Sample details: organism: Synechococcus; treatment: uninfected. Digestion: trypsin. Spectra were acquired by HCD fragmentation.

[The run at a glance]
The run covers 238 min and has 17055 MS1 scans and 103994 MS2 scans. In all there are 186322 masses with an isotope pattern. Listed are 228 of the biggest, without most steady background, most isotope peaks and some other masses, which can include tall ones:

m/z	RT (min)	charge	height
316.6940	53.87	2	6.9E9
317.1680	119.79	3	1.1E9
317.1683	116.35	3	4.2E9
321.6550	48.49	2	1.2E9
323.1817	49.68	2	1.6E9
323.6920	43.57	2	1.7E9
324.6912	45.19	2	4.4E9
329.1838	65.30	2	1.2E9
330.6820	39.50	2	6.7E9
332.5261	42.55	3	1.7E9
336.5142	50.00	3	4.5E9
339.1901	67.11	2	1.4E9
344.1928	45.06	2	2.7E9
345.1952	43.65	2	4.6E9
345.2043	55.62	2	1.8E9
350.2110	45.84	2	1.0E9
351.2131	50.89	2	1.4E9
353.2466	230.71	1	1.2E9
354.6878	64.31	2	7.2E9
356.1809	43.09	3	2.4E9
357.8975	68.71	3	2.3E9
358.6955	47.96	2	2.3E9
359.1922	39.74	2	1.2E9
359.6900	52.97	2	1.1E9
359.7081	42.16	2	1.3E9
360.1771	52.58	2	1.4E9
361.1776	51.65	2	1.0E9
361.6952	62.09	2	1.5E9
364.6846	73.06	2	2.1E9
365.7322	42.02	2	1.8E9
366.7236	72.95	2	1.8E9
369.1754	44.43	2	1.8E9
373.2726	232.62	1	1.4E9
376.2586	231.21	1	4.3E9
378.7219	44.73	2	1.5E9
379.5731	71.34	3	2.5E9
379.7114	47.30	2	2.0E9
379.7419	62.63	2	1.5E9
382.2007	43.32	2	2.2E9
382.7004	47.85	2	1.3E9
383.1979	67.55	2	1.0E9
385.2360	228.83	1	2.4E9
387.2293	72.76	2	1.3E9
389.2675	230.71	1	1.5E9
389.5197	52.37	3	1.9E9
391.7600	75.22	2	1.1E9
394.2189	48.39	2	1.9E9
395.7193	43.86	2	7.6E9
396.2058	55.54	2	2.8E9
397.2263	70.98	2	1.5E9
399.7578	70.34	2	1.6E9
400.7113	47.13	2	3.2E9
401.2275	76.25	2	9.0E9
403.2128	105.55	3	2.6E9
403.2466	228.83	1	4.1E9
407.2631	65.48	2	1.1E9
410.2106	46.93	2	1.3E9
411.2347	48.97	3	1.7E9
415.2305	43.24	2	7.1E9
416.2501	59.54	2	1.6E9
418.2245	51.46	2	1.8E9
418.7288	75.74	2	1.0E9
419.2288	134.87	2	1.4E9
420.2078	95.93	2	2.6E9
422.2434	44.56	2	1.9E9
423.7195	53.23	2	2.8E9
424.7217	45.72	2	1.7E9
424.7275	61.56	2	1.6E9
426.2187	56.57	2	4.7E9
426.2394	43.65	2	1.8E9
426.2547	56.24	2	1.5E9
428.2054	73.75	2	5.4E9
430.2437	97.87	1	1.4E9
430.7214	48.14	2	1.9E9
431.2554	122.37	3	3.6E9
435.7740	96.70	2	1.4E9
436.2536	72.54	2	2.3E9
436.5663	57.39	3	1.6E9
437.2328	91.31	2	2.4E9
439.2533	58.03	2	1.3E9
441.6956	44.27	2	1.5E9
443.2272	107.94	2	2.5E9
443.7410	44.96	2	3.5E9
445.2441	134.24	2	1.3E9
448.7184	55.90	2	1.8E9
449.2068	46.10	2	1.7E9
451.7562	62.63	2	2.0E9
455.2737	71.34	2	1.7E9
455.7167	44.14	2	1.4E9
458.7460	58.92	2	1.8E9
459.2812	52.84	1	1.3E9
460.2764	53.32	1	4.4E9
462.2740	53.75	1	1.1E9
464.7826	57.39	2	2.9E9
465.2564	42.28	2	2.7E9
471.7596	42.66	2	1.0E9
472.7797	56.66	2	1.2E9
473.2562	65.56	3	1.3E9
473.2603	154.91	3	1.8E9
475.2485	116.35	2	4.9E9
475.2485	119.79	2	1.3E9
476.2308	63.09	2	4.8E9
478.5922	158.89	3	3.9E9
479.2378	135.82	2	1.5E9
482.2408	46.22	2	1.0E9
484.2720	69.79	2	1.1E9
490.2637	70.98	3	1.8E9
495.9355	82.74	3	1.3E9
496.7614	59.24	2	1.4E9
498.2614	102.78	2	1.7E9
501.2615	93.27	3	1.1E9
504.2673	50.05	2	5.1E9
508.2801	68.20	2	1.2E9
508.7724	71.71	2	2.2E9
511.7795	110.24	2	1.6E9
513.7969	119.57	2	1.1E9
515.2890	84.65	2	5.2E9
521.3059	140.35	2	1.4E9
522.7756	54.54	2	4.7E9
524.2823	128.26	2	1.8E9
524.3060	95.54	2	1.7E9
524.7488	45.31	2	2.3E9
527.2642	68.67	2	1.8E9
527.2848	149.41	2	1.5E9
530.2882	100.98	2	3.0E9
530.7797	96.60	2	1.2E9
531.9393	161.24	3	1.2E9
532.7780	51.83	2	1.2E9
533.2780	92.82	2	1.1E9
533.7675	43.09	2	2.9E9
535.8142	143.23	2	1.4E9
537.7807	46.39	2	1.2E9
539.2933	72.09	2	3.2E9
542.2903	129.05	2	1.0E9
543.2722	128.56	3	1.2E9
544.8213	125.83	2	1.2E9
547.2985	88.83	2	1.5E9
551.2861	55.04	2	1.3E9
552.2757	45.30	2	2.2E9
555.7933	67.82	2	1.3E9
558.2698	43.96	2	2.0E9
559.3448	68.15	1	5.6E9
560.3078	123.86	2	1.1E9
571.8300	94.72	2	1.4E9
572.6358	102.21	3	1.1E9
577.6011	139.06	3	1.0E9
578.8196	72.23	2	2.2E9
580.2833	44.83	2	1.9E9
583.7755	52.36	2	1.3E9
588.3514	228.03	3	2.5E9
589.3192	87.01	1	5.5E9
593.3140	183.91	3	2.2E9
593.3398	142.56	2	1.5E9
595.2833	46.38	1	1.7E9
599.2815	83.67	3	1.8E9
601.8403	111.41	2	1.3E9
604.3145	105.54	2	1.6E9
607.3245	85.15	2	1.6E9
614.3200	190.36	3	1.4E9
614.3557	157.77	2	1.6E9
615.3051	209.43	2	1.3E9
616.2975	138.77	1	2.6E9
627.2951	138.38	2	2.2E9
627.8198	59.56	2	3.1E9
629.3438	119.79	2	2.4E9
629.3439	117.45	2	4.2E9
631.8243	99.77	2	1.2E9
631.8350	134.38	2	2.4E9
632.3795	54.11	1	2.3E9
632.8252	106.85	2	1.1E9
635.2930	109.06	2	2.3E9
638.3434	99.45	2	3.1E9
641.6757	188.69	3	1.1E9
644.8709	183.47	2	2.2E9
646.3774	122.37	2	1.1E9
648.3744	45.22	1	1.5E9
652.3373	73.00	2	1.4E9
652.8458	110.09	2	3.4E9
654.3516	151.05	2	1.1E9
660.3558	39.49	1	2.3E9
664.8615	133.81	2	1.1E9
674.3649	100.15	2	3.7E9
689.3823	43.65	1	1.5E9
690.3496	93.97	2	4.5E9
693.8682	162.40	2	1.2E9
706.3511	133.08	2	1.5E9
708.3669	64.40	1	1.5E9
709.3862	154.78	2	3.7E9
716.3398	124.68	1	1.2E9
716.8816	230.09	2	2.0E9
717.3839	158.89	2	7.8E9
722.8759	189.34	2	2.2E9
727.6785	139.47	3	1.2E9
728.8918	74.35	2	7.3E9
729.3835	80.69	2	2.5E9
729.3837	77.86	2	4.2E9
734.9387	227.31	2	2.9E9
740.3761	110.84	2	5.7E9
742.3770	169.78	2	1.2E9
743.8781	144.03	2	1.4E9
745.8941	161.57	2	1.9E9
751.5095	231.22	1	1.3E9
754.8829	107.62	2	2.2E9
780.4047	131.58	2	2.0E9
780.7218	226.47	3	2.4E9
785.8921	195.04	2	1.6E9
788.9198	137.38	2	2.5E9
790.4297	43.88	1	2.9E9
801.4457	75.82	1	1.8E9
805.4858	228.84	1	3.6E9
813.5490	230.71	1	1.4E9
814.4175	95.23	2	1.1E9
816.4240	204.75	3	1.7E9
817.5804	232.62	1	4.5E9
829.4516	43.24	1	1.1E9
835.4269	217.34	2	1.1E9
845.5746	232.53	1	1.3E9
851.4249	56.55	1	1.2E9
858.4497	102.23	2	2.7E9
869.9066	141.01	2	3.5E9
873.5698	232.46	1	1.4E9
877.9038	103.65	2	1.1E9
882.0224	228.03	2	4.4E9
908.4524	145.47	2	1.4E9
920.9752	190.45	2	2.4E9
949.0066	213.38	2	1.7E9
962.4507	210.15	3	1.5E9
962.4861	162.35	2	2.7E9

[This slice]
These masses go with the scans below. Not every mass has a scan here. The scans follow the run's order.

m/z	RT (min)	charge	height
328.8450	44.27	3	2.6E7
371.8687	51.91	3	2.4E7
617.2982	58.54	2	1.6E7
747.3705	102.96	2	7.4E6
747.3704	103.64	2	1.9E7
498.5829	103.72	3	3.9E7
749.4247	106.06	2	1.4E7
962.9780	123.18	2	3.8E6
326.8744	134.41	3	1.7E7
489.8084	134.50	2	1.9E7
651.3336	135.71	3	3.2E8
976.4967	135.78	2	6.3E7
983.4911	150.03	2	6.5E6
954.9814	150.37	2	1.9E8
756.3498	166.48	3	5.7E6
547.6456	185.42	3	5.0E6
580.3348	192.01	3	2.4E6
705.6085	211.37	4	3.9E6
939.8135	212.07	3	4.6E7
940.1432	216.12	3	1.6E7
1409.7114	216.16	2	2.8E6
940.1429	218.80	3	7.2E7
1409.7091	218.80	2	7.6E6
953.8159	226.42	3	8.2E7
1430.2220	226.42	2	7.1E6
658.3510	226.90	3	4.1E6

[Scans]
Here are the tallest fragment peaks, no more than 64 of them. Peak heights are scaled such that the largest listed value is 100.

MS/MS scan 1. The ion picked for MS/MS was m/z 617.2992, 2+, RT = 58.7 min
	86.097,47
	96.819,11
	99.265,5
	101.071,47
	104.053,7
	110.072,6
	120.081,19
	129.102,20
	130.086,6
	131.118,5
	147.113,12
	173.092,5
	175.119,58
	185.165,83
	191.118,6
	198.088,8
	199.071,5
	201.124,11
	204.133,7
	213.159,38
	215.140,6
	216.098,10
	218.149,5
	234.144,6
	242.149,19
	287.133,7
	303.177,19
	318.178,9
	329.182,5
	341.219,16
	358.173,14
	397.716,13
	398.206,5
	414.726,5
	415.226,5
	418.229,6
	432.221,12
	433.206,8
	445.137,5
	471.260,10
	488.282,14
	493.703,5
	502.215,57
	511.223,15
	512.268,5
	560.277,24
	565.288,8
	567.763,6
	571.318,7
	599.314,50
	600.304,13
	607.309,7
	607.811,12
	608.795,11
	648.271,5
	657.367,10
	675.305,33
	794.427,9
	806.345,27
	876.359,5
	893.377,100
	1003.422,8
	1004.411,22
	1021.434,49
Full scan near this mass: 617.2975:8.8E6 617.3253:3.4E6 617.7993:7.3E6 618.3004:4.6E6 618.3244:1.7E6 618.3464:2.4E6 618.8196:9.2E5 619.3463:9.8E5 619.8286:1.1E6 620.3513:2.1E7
Annotated peaks: 175.119 -> y1 +R, 303.177 -> y2 +Q, 432.221 -> y3 +E, 560.277 -> y4 +Q, 675.305 -> y5 +D, 806.345 -> y6 +M, 893.377 -> y7 +S, 1021.434 -> y8 +Q, 511.223 -> y8 2+, 567.763 -> y9 2+ +L, 213.159 -> b2 +VL, 341.219 -> b3 +Q, 876.359 -> y7-NH3, 1003.422 -> y8-H2O, 1004.411 -> y8-NH3, 502.215 -> y8-H2O 2+, 185.165 -> a2, 198.088 -> QS-H2O internal, 216.098 -> QS internal, 242.149 -> LQ internal, 329.182 -> LQS internal, 86.097 -> immonium L/I, 101.071 -> immonium Q, 104.053 -> immonium M
Likeliest peptide: VLQSMDQEQR
How sure: 99%

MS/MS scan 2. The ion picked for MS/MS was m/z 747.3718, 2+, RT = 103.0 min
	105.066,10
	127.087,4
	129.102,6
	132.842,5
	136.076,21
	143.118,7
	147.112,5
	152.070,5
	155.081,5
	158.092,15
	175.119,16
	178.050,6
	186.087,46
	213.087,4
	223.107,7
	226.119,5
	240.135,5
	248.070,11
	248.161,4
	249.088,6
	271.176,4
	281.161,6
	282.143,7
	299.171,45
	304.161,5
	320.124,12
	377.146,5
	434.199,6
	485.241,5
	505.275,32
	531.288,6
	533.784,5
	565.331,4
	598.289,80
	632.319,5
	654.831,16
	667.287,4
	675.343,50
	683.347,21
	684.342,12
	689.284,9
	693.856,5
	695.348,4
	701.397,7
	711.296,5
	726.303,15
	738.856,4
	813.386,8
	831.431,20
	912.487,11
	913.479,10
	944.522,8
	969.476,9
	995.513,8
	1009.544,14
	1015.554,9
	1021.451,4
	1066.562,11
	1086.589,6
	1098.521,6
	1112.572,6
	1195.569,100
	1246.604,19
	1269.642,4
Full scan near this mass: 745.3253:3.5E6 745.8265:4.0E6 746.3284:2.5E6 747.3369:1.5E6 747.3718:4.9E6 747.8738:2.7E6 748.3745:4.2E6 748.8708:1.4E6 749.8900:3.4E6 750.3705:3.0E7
Annotated peaks: 175.119 -> y1 +R, 434.199 -> y4 +SGD, 684.342 -> y6 +HL, 813.386 -> y7 +E, 969.476 -> y9 +GV, 485.241 -> y9 2+, 1098.521 -> y10 +E, 1195.569 -> y11 +P, 598.289 -> y11 2+, 654.831 -> y12 2+ +L, 186.087 -> b2 +NA, 299.171 -> b3 +L, 281.161 -> b3-H2O, 282.143 -> b3-NH3, 158.092 -> a2, 271.176 -> a3, 738.856 -> precursor-NH3 2+
Likeliest peptide: NALPEGVEHLSGDR
How sure: 99%

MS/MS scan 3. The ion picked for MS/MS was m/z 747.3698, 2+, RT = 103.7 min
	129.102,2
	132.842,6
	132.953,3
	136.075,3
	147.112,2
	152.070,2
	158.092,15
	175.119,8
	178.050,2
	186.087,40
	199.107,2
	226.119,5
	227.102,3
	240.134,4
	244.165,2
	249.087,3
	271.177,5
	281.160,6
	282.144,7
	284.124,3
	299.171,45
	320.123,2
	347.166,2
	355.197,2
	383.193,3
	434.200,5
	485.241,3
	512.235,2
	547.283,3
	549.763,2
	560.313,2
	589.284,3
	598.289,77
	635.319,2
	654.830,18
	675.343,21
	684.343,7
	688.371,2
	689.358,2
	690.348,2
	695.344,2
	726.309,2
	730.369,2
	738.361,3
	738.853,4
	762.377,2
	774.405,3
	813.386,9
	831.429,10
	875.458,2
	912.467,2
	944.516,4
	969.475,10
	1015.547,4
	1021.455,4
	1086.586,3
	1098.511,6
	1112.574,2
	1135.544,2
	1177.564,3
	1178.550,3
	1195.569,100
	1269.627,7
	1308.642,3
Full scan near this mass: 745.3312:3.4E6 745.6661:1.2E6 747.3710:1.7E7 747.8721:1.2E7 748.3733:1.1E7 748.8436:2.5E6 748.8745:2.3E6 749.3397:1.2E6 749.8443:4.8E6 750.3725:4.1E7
Same precursor as scan 2. Shared peaks include that scan's y6, y7, y9, y9 2+, y10, y11, y11 2+ and y12 2+.
Annotated peaks: 175.119 -> y1 +R, 347.166 -> y3 +GD, 434.200 -> y4 +S, 547.283 -> y5 +L, 684.343 -> y6 +H, 813.386 -> y7 +E, 969.475 -> y9 +GV, 485.241 -> y9 2+, 1098.511 -> y10 +E, 549.763 -> y10 2+, 1195.569 -> y11 +P, 598.289 -> y11 2+, 1308.642 -> y12 +L, 654.830 -> y12 2+, 690.348 -> y13 2+ +A, 186.087 -> b2 +NA, 299.171 -> b3 +L, 1177.564 -> y11-H2O, 1178.550 -> y11-NH3, 589.284 -> y11-H2O 2+, 281.160 -> b3-H2O, 282.144 -> b3-NH3, 158.092 -> a2, 271.177 -> a3, 738.361 -> precursor-H2O 2+, 738.853 -> precursor-NH3 2+, 199.107 -> PE-CO internal, 227.102 -> PE internal, 284.124 -> PEG internal, 383.193 -> PEGV internal, 512.235 -> PEGVE internal
Likeliest peptide: NALPEGVEHLSGDR
How sure: 99%

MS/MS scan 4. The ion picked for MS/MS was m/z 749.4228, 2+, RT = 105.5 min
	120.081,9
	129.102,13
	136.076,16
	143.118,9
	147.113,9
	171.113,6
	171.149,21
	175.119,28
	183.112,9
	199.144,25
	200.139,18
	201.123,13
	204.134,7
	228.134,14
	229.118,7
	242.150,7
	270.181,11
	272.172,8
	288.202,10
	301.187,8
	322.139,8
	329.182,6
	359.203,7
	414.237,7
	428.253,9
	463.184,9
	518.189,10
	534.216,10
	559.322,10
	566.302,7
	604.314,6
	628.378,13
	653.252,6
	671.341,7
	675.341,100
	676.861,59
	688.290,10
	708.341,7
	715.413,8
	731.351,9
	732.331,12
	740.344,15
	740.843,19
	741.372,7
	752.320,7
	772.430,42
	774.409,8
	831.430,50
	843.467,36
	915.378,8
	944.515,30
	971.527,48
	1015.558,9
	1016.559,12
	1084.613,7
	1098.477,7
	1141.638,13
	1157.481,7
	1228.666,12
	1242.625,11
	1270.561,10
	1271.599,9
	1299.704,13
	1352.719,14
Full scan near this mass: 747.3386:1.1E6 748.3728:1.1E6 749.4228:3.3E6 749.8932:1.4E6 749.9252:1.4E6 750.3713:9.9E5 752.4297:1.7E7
Annotated peaks: 175.119 -> y1 +R, 288.202 -> y2 +I, 628.378 -> y6, 715.413 -> y7 +S, 772.430 -> y8 +G, 843.467 -> y9 +A, 971.527 -> y10 +Q, 1084.613 -> y11 +I, 1141.638 -> y12 +G, 1228.666 -> y13 +S, 1299.704 -> y14 +A, 199.144 -> b2 +VV, 270.181 -> b3 +A, 414.237 -> b5 +SG, 171.149 -> a2, 329.182 -> ASGI internal
Likeliest peptide: VVASGIQAGSGPSVIR
How sure: 99%

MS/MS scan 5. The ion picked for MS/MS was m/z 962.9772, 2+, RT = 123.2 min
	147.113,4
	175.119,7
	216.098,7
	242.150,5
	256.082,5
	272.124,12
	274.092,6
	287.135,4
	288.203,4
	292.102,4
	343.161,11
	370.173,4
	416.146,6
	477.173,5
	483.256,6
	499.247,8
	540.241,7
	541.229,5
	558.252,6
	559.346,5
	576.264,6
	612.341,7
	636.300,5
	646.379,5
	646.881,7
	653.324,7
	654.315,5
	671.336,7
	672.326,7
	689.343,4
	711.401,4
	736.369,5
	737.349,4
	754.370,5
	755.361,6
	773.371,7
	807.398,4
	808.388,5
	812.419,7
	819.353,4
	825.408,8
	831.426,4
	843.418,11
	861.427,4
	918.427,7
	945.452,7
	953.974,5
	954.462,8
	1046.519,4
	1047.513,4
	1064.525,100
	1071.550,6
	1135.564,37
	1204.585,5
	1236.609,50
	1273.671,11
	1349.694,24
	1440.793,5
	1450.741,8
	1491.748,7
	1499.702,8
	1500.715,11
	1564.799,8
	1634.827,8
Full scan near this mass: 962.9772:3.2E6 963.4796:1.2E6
Annotated peaks: 147.113 -> y1 +K, 559.346 -> y5, 1064.525 -> y9, 1135.564 -> y10 +A, 1236.609 -> y11 +T, 1349.694 -> y12 +L, 1450.741 -> y13 +T, 1564.799 -> y14 +N, 576.264 -> b6, 689.343 -> b7 +L, 861.427 -> b9 +TA, 1046.519 -> y9-H2O, 1047.513 -> y9-NH3, 272.124 -> b3-H2O, 343.161 -> b4-H2O, 558.252 -> b6-H2O, 671.336 -> b7-H2O, 672.326 -> b7-NH3, 773.371 -> b8-NH3, 843.418 -> b9-H2O, 953.974 -> precursor-H2O 2+, 954.462 -> precursor-NH3 2+, 216.098 -> NT internal, 287.135 -> TAN internal
Likeliest peptide: STTANTLTAP(ox)YNDLEAVK
How sure: 35%

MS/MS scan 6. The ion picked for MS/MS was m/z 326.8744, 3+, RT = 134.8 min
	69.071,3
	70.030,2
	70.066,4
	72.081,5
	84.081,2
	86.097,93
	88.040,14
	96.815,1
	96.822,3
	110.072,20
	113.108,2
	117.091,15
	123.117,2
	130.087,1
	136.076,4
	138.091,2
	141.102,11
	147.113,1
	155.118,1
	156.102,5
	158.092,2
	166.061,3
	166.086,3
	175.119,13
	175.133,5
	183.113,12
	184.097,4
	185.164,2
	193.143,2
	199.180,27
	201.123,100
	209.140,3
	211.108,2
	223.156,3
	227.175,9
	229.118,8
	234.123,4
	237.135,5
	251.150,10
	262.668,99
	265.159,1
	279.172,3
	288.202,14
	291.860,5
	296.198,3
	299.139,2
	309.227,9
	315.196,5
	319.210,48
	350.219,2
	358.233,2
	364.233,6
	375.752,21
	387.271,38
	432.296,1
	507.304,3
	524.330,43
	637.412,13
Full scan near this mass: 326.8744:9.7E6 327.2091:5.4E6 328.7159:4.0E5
Annotated peaks: 175.119 -> y1 +R, 288.202 -> y2 +I, 387.271 -> y3 +V, 524.330 -> y4 +H, 262.668 -> y4 2+, 637.412 -> y5 +L, 319.210 -> y5 2+, 375.752 -> y6 2+ +I, 432.296 -> y7 2+ +L, 229.118 -> b2 +DL, 158.092 -> y1-NH3, 507.304 -> y4-NH3, 211.108 -> b2-H2O, 88.040 -> a1, 201.123 -> a2, 199.180 -> LI-CO internal, 209.140 -> HV-CO internal, 223.156 -> LH-CO internal, 227.175 -> LI internal, 237.135 -> HV internal, 251.150 -> LH internal, 350.219 -> LHV internal, 364.233 -> ILH internal, 72.081 -> immonium V, 86.097 -> immonium L/I, 110.072 -> immonium H
Likeliest peptide: DLILHVIR
How sure: 99%

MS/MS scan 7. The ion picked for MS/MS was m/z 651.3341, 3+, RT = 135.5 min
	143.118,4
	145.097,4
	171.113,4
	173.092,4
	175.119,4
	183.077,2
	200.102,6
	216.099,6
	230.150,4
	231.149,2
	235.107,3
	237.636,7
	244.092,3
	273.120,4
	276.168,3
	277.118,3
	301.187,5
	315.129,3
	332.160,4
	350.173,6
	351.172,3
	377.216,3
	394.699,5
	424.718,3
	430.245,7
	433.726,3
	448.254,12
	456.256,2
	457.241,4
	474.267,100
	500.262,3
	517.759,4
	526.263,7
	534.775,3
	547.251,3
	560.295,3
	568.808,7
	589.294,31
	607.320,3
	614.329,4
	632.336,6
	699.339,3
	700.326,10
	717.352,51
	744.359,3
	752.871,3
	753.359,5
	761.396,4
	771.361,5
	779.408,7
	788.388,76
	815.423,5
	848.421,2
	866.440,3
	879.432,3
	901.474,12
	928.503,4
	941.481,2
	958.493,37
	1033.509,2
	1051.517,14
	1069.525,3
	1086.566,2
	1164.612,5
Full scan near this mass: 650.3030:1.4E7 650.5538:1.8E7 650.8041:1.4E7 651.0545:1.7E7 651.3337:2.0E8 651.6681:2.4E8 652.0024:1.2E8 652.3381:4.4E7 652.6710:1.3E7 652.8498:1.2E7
Annotated peaks: 175.119 -> y1 +R, 276.168 -> y2 +T, 377.216 -> y3 +T, 474.267 -> y4 +P, 237.636 -> y4 2+, 589.294 -> y5 +D, 717.352 -> y6 +Q, 788.388 -> y7 +A, 394.699 -> y7 2+, 901.474 -> y8 +L, 958.493 -> y9 +G, 1086.566 -> y10 +Q, 752.871 -> y14 2+, 173.092 -> b2 +AT, 301.187 -> b3 +K, 448.254 -> b4 +F, 632.336 -> b6 +PS, 779.408 -> b7 +F, 866.440 -> b8 +S, 433.726 -> b8 2+, 1051.517 -> b10 +QG, 526.263 -> b10 2+, 1164.612 -> b11 +L, 456.256 -> y4-H2O, 457.241 -> y4-NH3, 699.339 -> y6-H2O, 700.326 -> y6-NH3, 350.173 -> y6-H2O 2+, 771.361 -> y7-NH3, 1069.525 -> y10-NH3, 534.775 -> y10-H2O 2+, 744.359 -> y14-NH3 2+, 430.245 -> b4-H2O, 614.329 -> b6-H2O, 761.396 -> b7-H2O, 848.421 -> b8-H2O, 424.718 -> b8-H2O 2+, 1033.509 -> b10-H2O, 145.097 -> a2, 143.118 -> GL-CO internal, 171.113 -> GL internal, 200.102 -> AQ internal, 216.099 -> SQ internal, 230.150 -> TK internal, 235.107 -> SF internal, 244.092 -> QD internal, 273.120 -> SQG internal, 315.129 -> AQD internal, 332.160 -> FPS internal, 547.251 -> PSFSQ internal
Likeliest peptide: ATKFPSFSQGLAQDPTTR
How sure: 99%

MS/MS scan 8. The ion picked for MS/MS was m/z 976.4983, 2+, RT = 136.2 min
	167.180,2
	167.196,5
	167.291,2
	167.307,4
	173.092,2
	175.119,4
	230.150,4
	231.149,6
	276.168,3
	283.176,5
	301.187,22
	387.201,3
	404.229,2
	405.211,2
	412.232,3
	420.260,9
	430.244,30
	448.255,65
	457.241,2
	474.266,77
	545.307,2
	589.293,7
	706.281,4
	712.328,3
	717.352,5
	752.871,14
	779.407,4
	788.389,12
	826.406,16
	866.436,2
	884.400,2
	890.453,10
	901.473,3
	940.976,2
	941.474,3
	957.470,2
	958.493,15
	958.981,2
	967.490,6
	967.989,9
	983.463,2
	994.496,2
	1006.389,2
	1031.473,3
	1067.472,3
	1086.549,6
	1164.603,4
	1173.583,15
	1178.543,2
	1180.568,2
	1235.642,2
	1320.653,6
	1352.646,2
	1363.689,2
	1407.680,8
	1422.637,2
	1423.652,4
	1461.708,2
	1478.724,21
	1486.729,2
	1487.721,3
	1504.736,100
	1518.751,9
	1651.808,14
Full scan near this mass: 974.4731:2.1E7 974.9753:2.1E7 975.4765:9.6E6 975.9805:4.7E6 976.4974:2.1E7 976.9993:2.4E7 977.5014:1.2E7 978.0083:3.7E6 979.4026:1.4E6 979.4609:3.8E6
The same neutral mass as scan 7, at another charge. The peaks in common include that scan's y4, y5, y6, y7, y8, y9, y10 and y14 2+.
Annotated peaks: 175.119 -> y1 +R, 276.168 -> y2 +T, 474.266 -> y4 +PT, 589.293 -> y5 +D, 717.352 -> y6 +Q, 788.389 -> y7 +A, 901.473 -> y8 +L, 958.493 -> y9 +G, 1086.549 -> y10 +Q, 1173.583 -> y11 +S, 1320.653 -> y12 +F, 1407.680 -> y13 +S, 1504.736 -> y14 +P, 752.871 -> y14 2+, 1651.808 -> y15 +F, 826.406 -> y15 2+, 890.453 -> y16 2+ +K, 940.976 -> y17 2+ +T, 173.092 -> b2 +AT, 301.187 -> b3 +K, 448.255 -> b4 +F, 545.307 -> b5 +P, 779.407 -> b7 +SF, 866.436 -> b8 +S, 994.496 -> b9 +Q, 1164.603 -> b11 +GL, 1235.642 -> b12 +A, 1363.689 -> b13 +Q, 1478.724 -> b14 +D, 457.241 -> y4-NH3, 941.474 -> y9-NH3, 1486.729 -> y14-H2O, 1487.721 -> y14-NH3, 283.176 -> b3-H2O, 430.244 -> b4-H2O, 1461.708 -> b14-NH3, 420.260 -> a4, 967.490 -> precursor-H2O 2+, 967.989 -> precursor-NH3 2+, 230.150 -> TK internal
Likeliest peptide: ATKFPSFSQGLAQDPTTR
How sure: 99%

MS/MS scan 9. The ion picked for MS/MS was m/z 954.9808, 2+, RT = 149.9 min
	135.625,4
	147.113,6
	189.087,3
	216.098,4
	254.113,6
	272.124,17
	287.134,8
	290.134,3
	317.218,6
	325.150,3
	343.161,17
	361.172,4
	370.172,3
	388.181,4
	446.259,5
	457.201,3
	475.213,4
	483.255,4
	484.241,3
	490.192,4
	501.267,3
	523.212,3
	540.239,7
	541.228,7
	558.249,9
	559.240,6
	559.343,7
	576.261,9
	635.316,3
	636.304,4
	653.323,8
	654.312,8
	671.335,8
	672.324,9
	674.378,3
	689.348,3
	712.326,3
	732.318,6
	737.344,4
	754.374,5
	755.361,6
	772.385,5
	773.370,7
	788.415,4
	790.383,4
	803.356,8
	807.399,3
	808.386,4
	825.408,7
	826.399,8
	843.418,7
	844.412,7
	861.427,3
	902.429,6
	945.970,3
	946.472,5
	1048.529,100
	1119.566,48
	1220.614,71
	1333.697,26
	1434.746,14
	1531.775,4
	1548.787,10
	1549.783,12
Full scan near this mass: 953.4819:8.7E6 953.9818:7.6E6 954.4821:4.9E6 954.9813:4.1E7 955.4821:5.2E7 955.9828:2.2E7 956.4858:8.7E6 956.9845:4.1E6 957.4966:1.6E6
Annotated peaks: 147.113 -> y1 +K, 317.218 -> y3 +AV, 446.259 -> y4 +E, 559.343 -> y5 +L, 788.415 -> y7 +ND, 1048.529 -> y9 +PY, 1119.566 -> y10 +A, 1220.614 -> y11 +T, 1333.697 -> y12 +L, 1434.746 -> y13 +T, 1548.787 -> y14 +N, 189.087 -> b2 +ST, 290.134 -> b3 +T, 361.172 -> b4 +A, 475.213 -> b5 +N, 576.261 -> b6 +T, 689.348 -> b7 +L, 861.427 -> b9 +TA, 272.124 -> b3-H2O, 343.161 -> b4-H2O, 457.201 -> b5-H2O, 558.249 -> b6-H2O, 559.240 -> b6-NH3, 671.335 -> b7-H2O, 672.324 -> b7-NH3, 772.385 -> b8-H2O, 773.370 -> b8-NH3, 843.418 -> b9-H2O, 945.970 -> precursor-H2O 2+, 946.472 -> precursor-NH3 2+, 216.098 -> NT internal, 287.134 -> TAN internal, 388.181 -> TTAN internal, 490.192 -> PYND internal, 732.318 -> PYNDLE internal, 1549.783 -> y14 isotope
Likeliest peptide: STTANTLTAPYNDLEAVK
How sure: 99%

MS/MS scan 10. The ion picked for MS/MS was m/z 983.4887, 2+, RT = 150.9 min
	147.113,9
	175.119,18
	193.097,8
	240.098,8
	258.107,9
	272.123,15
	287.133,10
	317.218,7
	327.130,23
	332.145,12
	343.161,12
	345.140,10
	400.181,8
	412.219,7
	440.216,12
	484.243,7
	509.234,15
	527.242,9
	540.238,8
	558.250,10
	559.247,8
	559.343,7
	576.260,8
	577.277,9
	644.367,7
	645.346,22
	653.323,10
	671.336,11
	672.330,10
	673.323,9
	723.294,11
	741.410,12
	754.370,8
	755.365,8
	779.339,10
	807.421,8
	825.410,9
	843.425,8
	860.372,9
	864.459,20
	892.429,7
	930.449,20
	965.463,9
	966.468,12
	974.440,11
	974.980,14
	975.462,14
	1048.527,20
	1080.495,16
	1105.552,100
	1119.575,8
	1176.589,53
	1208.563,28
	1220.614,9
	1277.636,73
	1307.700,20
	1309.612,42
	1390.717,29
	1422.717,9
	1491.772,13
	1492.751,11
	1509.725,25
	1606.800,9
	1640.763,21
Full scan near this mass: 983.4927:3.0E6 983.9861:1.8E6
Annotated peaks: 147.113 -> y1 +K, 317.218 -> y3 +AV, 559.343 -> y5 +LE, 1105.552 -> y9, 1176.589 -> y10 +A, 1277.636 -> y11 +T, 1390.717 -> y12 +L, 1491.772 -> y13 +T, 576.260 -> b6, 272.123 -> b3-H2O, 343.161 -> b4-H2O, 558.250 -> b6-H2O, 671.336 -> b7-H2O, 843.425 -> b9-H2O, 974.980 -> precursor-NH3 2+, 287.133 -> TAN internal, 400.181 -> ND(cam)L internal
Likeliest peptide: STTANTLTAPYND(cam)LEAVK
How sure: 35%

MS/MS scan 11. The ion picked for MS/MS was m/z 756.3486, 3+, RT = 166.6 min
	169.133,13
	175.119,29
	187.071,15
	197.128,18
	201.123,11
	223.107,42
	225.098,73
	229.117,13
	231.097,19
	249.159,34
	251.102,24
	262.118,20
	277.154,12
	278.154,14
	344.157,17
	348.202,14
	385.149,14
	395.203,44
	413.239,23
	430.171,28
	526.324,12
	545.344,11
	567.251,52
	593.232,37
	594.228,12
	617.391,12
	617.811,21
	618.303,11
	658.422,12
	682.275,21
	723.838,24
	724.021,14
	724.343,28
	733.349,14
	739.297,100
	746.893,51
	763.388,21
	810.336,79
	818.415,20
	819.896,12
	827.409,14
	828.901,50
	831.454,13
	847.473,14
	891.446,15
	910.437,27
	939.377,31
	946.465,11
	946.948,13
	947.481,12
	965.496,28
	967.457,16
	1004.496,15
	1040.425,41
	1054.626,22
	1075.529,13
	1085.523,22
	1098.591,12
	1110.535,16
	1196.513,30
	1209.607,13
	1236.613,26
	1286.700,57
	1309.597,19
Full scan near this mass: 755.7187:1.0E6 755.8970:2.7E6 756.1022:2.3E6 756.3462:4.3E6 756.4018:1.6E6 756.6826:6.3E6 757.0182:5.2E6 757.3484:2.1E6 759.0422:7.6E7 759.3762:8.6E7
Annotated peaks: 175.119 -> y1 +R, 395.203 -> y3 +YG, 567.251 -> y5 +GD, 682.275 -> y6 +D, 739.297 -> y7 +G, 810.336 -> y8 +A, 939.377 -> y9 +E, 1040.425 -> y10 +T, 1196.513 -> y12 +GV, 1309.597 -> y13 +L, 723.838 -> y14 2+ +H, 828.901 -> y16 2+ +PL, 910.437 -> y17 2+ +Y, 967.457 -> y18 2+ +N, 187.071 -> b2 +EG, 819.896 -> y16-H2O 2+, 430.171 -> b4-H2O, 593.232 -> b5-H2O, 1110.535 -> b10-H2O, 1209.607 -> b11-H2O, 201.123 -> VT internal, 231.097 -> TE internal, 262.118 -> FN internal, 348.202 -> PLH internal, 724.343 -> y14 2+ isotope
Likeliest peptide: EGFNYPLHLGVTEAGDGDYGR
How sure: 99%

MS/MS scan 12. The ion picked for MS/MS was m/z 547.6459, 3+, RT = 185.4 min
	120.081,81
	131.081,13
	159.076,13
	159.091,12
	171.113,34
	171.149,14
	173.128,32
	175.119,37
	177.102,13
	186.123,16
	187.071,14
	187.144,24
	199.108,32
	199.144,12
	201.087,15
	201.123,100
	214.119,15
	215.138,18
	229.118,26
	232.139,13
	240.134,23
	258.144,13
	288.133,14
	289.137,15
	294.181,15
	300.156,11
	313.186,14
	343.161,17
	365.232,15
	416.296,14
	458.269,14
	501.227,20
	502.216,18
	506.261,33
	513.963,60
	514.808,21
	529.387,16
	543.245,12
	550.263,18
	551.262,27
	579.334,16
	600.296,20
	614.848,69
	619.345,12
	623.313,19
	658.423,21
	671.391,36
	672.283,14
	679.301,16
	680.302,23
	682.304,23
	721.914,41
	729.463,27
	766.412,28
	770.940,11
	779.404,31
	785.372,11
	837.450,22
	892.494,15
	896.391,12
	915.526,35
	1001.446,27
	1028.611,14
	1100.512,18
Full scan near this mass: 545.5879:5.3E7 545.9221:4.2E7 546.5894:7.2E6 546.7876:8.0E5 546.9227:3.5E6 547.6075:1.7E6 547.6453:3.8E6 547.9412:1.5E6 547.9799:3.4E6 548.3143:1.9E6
Annotated peaks: 175.119 -> y1 +R, 416.296 -> y3 +LK, 529.387 -> y4 +L, 658.423 -> y5 +E, 729.463 -> y6 +A, 365.232 -> y6 2+, 915.526 -> y8 +GE, 458.269 -> y8 2+, 1028.611 -> y9 +L, 514.808 -> y9 2+, 579.334 -> y10 2+ +E, 614.848 -> y11 2+ +A, 671.391 -> y12 2+ +L, 721.914 -> y13 2+ +T, 513.963 -> y14 3+ +P, 199.108 -> b2 +TP, 300.156 -> b3 +T, 171.113 -> a2
Likeliest peptide: TPTLAELGEAELLKR
How sure: 99%

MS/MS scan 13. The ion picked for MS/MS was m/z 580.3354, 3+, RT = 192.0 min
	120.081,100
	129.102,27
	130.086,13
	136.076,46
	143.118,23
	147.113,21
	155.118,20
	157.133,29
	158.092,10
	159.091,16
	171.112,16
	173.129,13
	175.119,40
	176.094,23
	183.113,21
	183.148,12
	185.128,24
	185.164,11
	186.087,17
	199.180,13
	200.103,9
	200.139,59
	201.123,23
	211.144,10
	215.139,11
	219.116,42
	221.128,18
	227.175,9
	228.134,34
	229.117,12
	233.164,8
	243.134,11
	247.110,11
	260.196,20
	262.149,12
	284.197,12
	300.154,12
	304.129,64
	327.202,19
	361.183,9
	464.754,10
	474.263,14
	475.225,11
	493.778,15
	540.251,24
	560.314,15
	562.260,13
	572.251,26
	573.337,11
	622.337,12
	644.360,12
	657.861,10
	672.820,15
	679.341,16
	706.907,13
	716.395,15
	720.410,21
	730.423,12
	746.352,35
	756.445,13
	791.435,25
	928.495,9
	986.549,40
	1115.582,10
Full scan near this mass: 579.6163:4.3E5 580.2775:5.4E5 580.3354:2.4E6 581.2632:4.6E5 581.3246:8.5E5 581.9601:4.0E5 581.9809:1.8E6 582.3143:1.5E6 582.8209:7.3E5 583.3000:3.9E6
Annotated peaks: 147.113 -> y1 +K, 260.196 -> y2 +L, 986.549 -> y9, 493.778 -> y9 2+, 1115.582 -> y10 +E, 706.907 -> y13 2+ +ALL, 228.134 -> b2 +NL, 327.202 -> b3 +V, 129.102 -> y1-H2O, 130.086 -> y1-NH3, 200.139 -> a2
Likeliest peptide: NLVALLEPTLKDGDLK
How sure: 90%

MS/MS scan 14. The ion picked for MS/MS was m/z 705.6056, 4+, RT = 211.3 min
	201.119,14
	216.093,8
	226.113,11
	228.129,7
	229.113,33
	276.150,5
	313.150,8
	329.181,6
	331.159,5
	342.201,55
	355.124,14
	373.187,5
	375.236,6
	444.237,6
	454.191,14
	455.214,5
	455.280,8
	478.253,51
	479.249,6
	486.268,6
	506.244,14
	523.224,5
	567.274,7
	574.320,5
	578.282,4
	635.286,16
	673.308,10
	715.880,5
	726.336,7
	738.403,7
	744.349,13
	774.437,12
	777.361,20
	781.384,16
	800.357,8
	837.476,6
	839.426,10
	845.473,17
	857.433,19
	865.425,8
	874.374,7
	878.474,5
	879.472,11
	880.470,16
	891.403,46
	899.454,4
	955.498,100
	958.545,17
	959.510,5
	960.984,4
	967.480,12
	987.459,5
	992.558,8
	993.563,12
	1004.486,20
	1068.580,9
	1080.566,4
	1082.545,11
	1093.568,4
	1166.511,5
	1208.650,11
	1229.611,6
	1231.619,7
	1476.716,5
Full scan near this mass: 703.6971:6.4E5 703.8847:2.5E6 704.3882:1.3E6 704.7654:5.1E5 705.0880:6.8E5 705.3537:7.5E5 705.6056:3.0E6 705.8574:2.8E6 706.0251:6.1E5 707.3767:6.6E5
Annotated peaks: 506.244 -> y4, 635.286 -> y5 +E, 777.361 -> y7 +AA, 891.403 -> y8 +N, 1004.486 -> y9 +L, 1231.619 -> y12 +GGL, 1476.716 -> y15 +GST, 331.159 -> b4, 744.349 -> b8, 857.433 -> b9 +L, 1082.545 -> b11 +PQ, 1229.611 -> b12 +F, 874.374 -> y8-NH3, 987.459 -> y9-NH3, 313.150 -> b4-H2O, 726.336 -> b8-H2O, 839.426 -> b9-H2O, 329.181 -> TGGL internal, 373.187 -> PQF internal, 486.268 -> LPQF internal
Likeliest peptide: TASALN(deam)GQLPQFIGSTGGLLNAAETEEK with an M+1 precursor
How sure: 85%
Close rivals: TASALNGQ(deam)LPQFIGSTGGLLNAAETEEK with an M+1 precursor (prob. 5%)

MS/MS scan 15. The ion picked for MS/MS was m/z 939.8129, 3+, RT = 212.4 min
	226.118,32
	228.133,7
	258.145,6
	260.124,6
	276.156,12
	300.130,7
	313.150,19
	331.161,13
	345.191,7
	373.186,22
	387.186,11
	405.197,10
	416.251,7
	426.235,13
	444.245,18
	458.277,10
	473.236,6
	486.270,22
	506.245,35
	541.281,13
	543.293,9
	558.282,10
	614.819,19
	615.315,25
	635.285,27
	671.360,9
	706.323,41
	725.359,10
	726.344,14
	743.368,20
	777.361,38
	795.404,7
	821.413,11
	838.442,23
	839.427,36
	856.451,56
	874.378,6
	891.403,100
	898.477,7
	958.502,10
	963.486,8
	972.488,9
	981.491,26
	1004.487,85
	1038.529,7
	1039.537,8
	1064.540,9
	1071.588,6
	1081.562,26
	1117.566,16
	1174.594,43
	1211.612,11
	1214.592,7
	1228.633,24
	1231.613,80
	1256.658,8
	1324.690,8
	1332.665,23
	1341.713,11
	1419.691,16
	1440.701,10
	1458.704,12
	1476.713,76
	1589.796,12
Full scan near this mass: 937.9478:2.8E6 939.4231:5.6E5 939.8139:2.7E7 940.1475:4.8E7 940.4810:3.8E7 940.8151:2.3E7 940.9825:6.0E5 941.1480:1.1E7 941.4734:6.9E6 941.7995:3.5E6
Annotated peaks: 276.156 -> y2 +EK, 405.197 -> y3 +E, 506.245 -> y4 +T, 635.285 -> y5 +E, 706.323 -> y6 +A, 777.361 -> y7 +A, 891.403 -> y8 +N, 1004.487 -> y9 +L, 1117.566 -> y10 +L, 1174.594 -> y11 +G, 1231.613 -> y12 +G, 1332.665 -> y13 +T, 1419.691 -> y14 +S, 1476.713 -> y15 +G, 1589.796 -> y16 +I, 795.404 -> y16 2+, 981.491 -> y19 2+ +PQF, 260.124 -> b3 +TAS, 331.161 -> b4 +A, 444.245 -> b5 +L, 558.282 -> b6 +N, 615.315 -> b7 +G, 743.368 -> b8 +Q, 856.451 -> b9 +L, 1081.562 -> b11 +PQ, 1228.633 -> b12 +F, 1341.713 -> b13 +I, 258.145 -> y2-H2O, 387.186 -> y3-H2O, 874.378 -> y8-NH3, 1214.592 -> y12-NH3, 1458.704 -> y15-H2O, 972.488 -> y19-H2O 2+, 313.150 -> b4-H2O, 426.235 -> b5-H2O, 725.359 -> b8-H2O, 726.344 -> b8-NH3, 838.442 -> b9-H2O, 839.427 -> b9-NH3, 1064.540 -> b11-NH3, 1211.612 -> b12-NH3, 1324.690 -> b13-NH3, 416.251 -> a5, 226.118 -> PQ internal, 228.133 -> LN internal, 300.130 -> NGQ internal, 373.186 -> PQF internal, 486.270 -> LPQF internal, 543.293 -> PQFIG internal
Likeliest peptide: TASALNGQLPQFIGSTGGLLNAAETEEK
How sure: 99%

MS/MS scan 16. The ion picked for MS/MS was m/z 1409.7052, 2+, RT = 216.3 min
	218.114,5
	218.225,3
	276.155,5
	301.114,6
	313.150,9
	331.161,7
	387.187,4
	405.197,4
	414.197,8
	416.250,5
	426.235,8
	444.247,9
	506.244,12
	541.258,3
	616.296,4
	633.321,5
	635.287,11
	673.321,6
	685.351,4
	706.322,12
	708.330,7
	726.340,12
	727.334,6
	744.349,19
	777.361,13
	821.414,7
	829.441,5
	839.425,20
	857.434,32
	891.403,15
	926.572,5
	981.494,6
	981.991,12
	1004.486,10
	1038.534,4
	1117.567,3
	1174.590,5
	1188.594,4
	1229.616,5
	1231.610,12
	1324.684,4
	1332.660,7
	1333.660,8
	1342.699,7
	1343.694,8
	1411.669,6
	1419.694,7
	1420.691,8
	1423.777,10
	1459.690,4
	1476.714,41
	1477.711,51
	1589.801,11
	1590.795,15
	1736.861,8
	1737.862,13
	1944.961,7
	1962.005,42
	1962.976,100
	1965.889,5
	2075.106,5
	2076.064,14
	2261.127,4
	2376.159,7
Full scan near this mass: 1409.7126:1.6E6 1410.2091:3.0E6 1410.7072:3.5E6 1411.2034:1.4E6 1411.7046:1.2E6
Against scan 15, the neutral mass is about 0.98 Da heavier. Recurring here: that scan's y10, y11, y12, y13, y14, y15, y16 and y19 2+. Shifted by that mass: that scan's b7 to 616.296, b8 to 744.349, b9 to 857.434, b12 to 1229.616, b13 to 1342.699.
Annotated peaks: 276.155 -> y2 +EK, 405.197 -> y3 +E, 506.244 -> y4 +T, 635.287 -> y5 +E, 706.322 -> y6 +A, 777.361 -> y7 +A, 891.403 -> y8 +N, 1004.486 -> y9 +L, 1117.567 -> y10 +L, 1174.590 -> y11 +G, 1231.610 -> y12 +G, 1332.660 -> y13 +T, 1419.694 -> y14 +S, 1476.714 -> y15 +G, 1589.801 -> y16 +I, 1736.861 -> y17 +F, 981.494 -> y19 2+ +PQ, 331.161 -> b4, 444.247 -> b5 +L, 616.296 -> b7 +N(deam)G, 744.349 -> b8 +Q, 857.434 -> b9 +L, 1229.616 -> b12 +PQF, 1342.699 -> b13 +I, 387.187 -> y3-H2O, 1459.690 -> y15-NH3, 1944.961 -> y19-NH3, 313.150 -> b4-H2O, 426.235 -> b5-H2O, 541.258 -> b6-H2O, 726.340 -> b8-H2O, 839.425 -> b9-H2O, 1324.684 -> b13-H2O, 416.250 -> a5, 829.441 -> a9, 301.114 -> N(deam)GQ internal, 414.197 -> LN(deam)GQ internal, 981.991 -> y19 2+ isotope, 1333.660 -> y13 isotope, 1343.694 -> b13 isotope, 1420.691 -> y14 isotope, 1477.711 -> y15 isotope, 1590.795 -> y16 isotope, 1737.862 -> y17 isotope
Likeliest peptide: TASALN(deam)GQLPQFIGSTGGLLNAAETEEK
How sure: 90%
Close rivals: TASALNGQ(deam)LPQFIGSTGGLLNAAETEEK (prob. 10%)

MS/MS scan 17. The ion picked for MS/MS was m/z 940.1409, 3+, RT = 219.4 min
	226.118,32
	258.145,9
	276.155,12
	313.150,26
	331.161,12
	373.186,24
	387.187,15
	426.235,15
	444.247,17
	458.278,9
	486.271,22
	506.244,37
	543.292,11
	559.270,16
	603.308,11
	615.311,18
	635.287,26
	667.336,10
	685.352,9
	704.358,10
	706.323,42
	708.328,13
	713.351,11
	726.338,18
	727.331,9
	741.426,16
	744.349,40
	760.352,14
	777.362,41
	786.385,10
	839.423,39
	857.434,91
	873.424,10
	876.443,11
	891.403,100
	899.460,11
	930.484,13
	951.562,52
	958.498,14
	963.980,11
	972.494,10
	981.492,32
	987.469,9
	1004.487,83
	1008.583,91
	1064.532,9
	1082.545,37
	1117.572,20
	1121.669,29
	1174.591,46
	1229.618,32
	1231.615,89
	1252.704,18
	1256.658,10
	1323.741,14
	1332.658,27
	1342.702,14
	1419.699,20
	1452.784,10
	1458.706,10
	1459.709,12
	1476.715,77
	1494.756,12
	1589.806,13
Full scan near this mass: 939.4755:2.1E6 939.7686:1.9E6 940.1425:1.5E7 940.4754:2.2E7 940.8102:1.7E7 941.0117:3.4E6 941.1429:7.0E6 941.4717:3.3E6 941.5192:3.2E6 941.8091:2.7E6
The same neutral mass as scan 16, at another charge, but 3 min later. The peaks in common include scan 16's y10, y11, y12, y13, y14, y15, y16 and y19 2+.
Annotated peaks: 276.155 -> y2 +EK, 506.244 -> y4 +TE, 635.287 -> y5 +E, 706.323 -> y6 +A, 777.362 -> y7 +A, 891.403 -> y8 +N, 1004.487 -> y9 +L, 1117.572 -> y10 +L, 1174.591 -> y11 +G, 1231.615 -> y12 +G, 1332.658 -> y13 +T, 1419.699 -> y14 +S, 1476.715 -> y15 +G, 1589.806 -> y16 +I, 981.492 -> y19 2+ +PQF, 331.161 -> b4, 444.247 -> b5 +L, 559.270 -> b6 +N(deam), 744.349 -> b8 +GQ, 857.434 -> b9 +L, 1082.545 -> b11 +PQ, 1229.618 -> b12 +F, 1342.702 -> b13 +I, 258.145 -> y2-H2O, 387.187 -> y3-H2O, 987.469 -> y9-NH3, 1458.706 -> y15-H2O, 972.494 -> y19-H2O 2+, 313.150 -> b4-H2O, 426.235 -> b5-H2O, 726.338 -> b8-H2O, 727.331 -> b8-NH3, 839.423 -> b9-H2O, 1064.532 -> b11-H2O, 226.118 -> PQ internal, 373.186 -> PQF internal, 486.271 -> LPQF internal, 543.292 -> PQFIG internal, 1459.709 -> y15-H2O isotope
Likeliest peptide: TASALN(deam)GQLPQFIGSTGGLLNAAETEEK
How sure: 98%

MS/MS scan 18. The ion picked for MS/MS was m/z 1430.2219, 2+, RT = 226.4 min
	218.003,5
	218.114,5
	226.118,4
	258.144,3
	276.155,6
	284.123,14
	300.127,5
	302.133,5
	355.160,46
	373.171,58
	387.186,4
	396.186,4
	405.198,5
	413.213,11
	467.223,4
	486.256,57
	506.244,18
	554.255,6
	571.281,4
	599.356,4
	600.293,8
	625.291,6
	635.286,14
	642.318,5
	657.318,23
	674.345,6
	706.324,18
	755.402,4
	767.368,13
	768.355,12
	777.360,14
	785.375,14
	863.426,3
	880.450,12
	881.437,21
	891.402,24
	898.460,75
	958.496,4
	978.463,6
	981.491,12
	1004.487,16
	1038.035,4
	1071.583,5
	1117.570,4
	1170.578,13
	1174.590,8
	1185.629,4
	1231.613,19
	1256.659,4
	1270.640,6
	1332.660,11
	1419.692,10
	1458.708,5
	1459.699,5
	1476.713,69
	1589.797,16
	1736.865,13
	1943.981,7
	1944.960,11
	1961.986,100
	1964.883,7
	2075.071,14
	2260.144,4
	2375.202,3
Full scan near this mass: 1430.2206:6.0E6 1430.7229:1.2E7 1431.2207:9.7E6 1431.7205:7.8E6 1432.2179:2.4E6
Against scan 15, this peptide measures about 42.01 Da heavier. Recurring here: that scan's y10, y11, y12, y13, y14, y15, y16 and y19 2+. Moved by the same mass: that scan's b3 to 302.133, b4 to 373.171, b5 to 486.256, b6 to 600.293, b7 to 657.318.
Annotated peaks: 276.155 -> y2 +EK, 405.198 -> y3 +E, 506.244 -> y4 +T, 635.286 -> y5 +E, 706.324 -> y6 +A, 777.360 -> y7 +A, 891.402 -> y8 +N, 1004.487 -> y9 +L, 1117.570 -> y10 +L, 1174.590 -> y11 +G, 1231.613 -> y12 +G, 1332.660 -> y13 +T, 1419.692 -> y14 +S, 1476.713 -> y15 +G, 1589.797 -> y16 +I, 1736.865 -> y17 +F, 1961.986 -> y19 +PQ, 981.491 -> y19 2+, 2075.071 -> y20 +L, 1038.035 -> y20 2+, 2260.144 -> y22 +GQ, 302.133 -> b3 +(ac)-TAS, 373.171 -> b4 +A, 486.256 -> b5 +L, 600.293 -> b6 +N, 657.318 -> b7 +G, 785.375 -> b8 +Q, 898.460 -> b9 +L, 1270.640 -> b12 +PQF, 258.144 -> y2-H2O, 387.186 -> y3-H2O, 1458.708 -> y15-H2O, 1459.699 -> y15-NH3, 1943.981 -> y19-H2O, 1944.960 -> y19-NH3, 284.123 -> b3-H2O, 355.160 -> b4-H2O, 767.368 -> b8-H2O, 768.355 -> b8-NH3, 880.450 -> b9-H2O, 881.437 -> b9-NH3, 226.118 -> PQ internal, 300.127 -> NGQ internal, 413.213 -> LNGQ internal
Likeliest peptide: (ac)-TASALNGQLPQFIGSTGGLLNAAETEEK
How sure: 99%

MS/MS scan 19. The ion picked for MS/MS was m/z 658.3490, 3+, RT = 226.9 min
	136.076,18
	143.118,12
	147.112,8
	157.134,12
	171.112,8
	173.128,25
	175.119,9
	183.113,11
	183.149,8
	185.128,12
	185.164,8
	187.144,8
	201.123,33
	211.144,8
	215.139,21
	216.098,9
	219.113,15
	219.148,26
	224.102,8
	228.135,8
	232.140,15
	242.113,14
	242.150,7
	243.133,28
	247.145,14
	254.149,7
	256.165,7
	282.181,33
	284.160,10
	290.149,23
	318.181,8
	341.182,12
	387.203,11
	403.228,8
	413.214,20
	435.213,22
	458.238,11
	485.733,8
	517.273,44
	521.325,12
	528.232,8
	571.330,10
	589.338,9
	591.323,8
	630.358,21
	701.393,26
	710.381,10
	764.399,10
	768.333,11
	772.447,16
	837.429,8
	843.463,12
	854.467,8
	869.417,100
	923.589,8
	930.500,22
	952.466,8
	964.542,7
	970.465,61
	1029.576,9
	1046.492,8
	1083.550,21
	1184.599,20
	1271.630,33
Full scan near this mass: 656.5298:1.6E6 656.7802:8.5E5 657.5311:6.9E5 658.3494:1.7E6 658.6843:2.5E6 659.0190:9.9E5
Annotated peaks: 147.112 -> y1 +K, 413.214 -> y3 +HE, 869.417 -> y7, 435.213 -> y7 2+, 970.465 -> y8 +T, 485.733 -> y8 2+, 1083.550 -> y9 +I, 1184.599 -> y10 +T, 1271.630 -> y11 +S, 837.429 -> y15 2+, 201.123 -> b2 +LS, 589.338 -> b6, 952.466 -> y8-H2O, 183.113 -> b2-H2O, 282.181 -> b3-H2O, 571.330 -> b6-H2O, 173.128 -> a2, 157.134 -> AL-CO internal, 183.149 -> PL-CO internal, 185.128 -> AL internal, 187.144 -> TI-CO internal, 211.144 -> PL internal, 215.139 -> TI internal, 219.113 -> FA internal, 219.148 -> VF-CO internal, 247.145 -> VF internal, 256.165 -> AAL internal, 290.149 -> FAA internal, 318.181 -> VFA internal
Likeliest peptide: LSVFAALSTITPLMDHEK
How sure: 99%

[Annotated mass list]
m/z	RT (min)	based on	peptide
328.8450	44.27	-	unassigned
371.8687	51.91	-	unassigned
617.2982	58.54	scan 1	VLQSMDQEQR
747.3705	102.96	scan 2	NALPEGVEHLSGDR
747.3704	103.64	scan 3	NALPEGVEHLSGDR
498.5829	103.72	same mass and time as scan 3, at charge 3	NALPEGVEHLSGDR
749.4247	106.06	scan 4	VVASGIQAGSGPSVIR
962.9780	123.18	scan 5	STTANTLTAP(ox)YNDLEAVK (only a guess)
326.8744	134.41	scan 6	DLILHVIR
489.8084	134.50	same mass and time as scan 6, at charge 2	DLILHVIR
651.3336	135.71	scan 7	ATKFPSFSQGLAQDPTTR
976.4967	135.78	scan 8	ATKFPSFSQGLAQDPTTR
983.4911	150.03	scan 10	STTANTLTAPYND(cam)LEAVK (only a guess)
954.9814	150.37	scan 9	STTANTLTAPYNDLEAVK
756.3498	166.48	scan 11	EGFNYPLHLGVTEAGDGDYGR
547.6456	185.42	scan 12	TPTLAELGEAELLKR
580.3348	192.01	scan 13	NLVALLEPTLKDGDLK
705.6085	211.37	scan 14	TASALN(deam)GQLPQFIGSTGGLLNAAETEEK with an M+1 precursor
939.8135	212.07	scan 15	TASALNGQLPQFIGSTGGLLNAAETEEK
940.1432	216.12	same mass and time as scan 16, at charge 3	TASALN(deam)GQLPQFIGSTGGLLNAAETEEK (site uncertain)
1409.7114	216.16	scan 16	TASALN(deam)GQLPQFIGSTGGLLNAAETEEK (site uncertain)
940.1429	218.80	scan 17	TASALN(deam)GQLPQFIGSTGGLLNAAETEEK
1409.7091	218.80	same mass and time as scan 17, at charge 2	TASALN(deam)GQLPQFIGSTGGLLNAAETEEK
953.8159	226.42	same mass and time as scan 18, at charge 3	(ac)-TASALNGQLPQFIGSTGGLLNAAETEEK
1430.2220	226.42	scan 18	(ac)-TASALNGQLPQFIGSTGGLLNAAETEEK
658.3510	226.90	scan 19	LSVFAALSTITPLMDHEK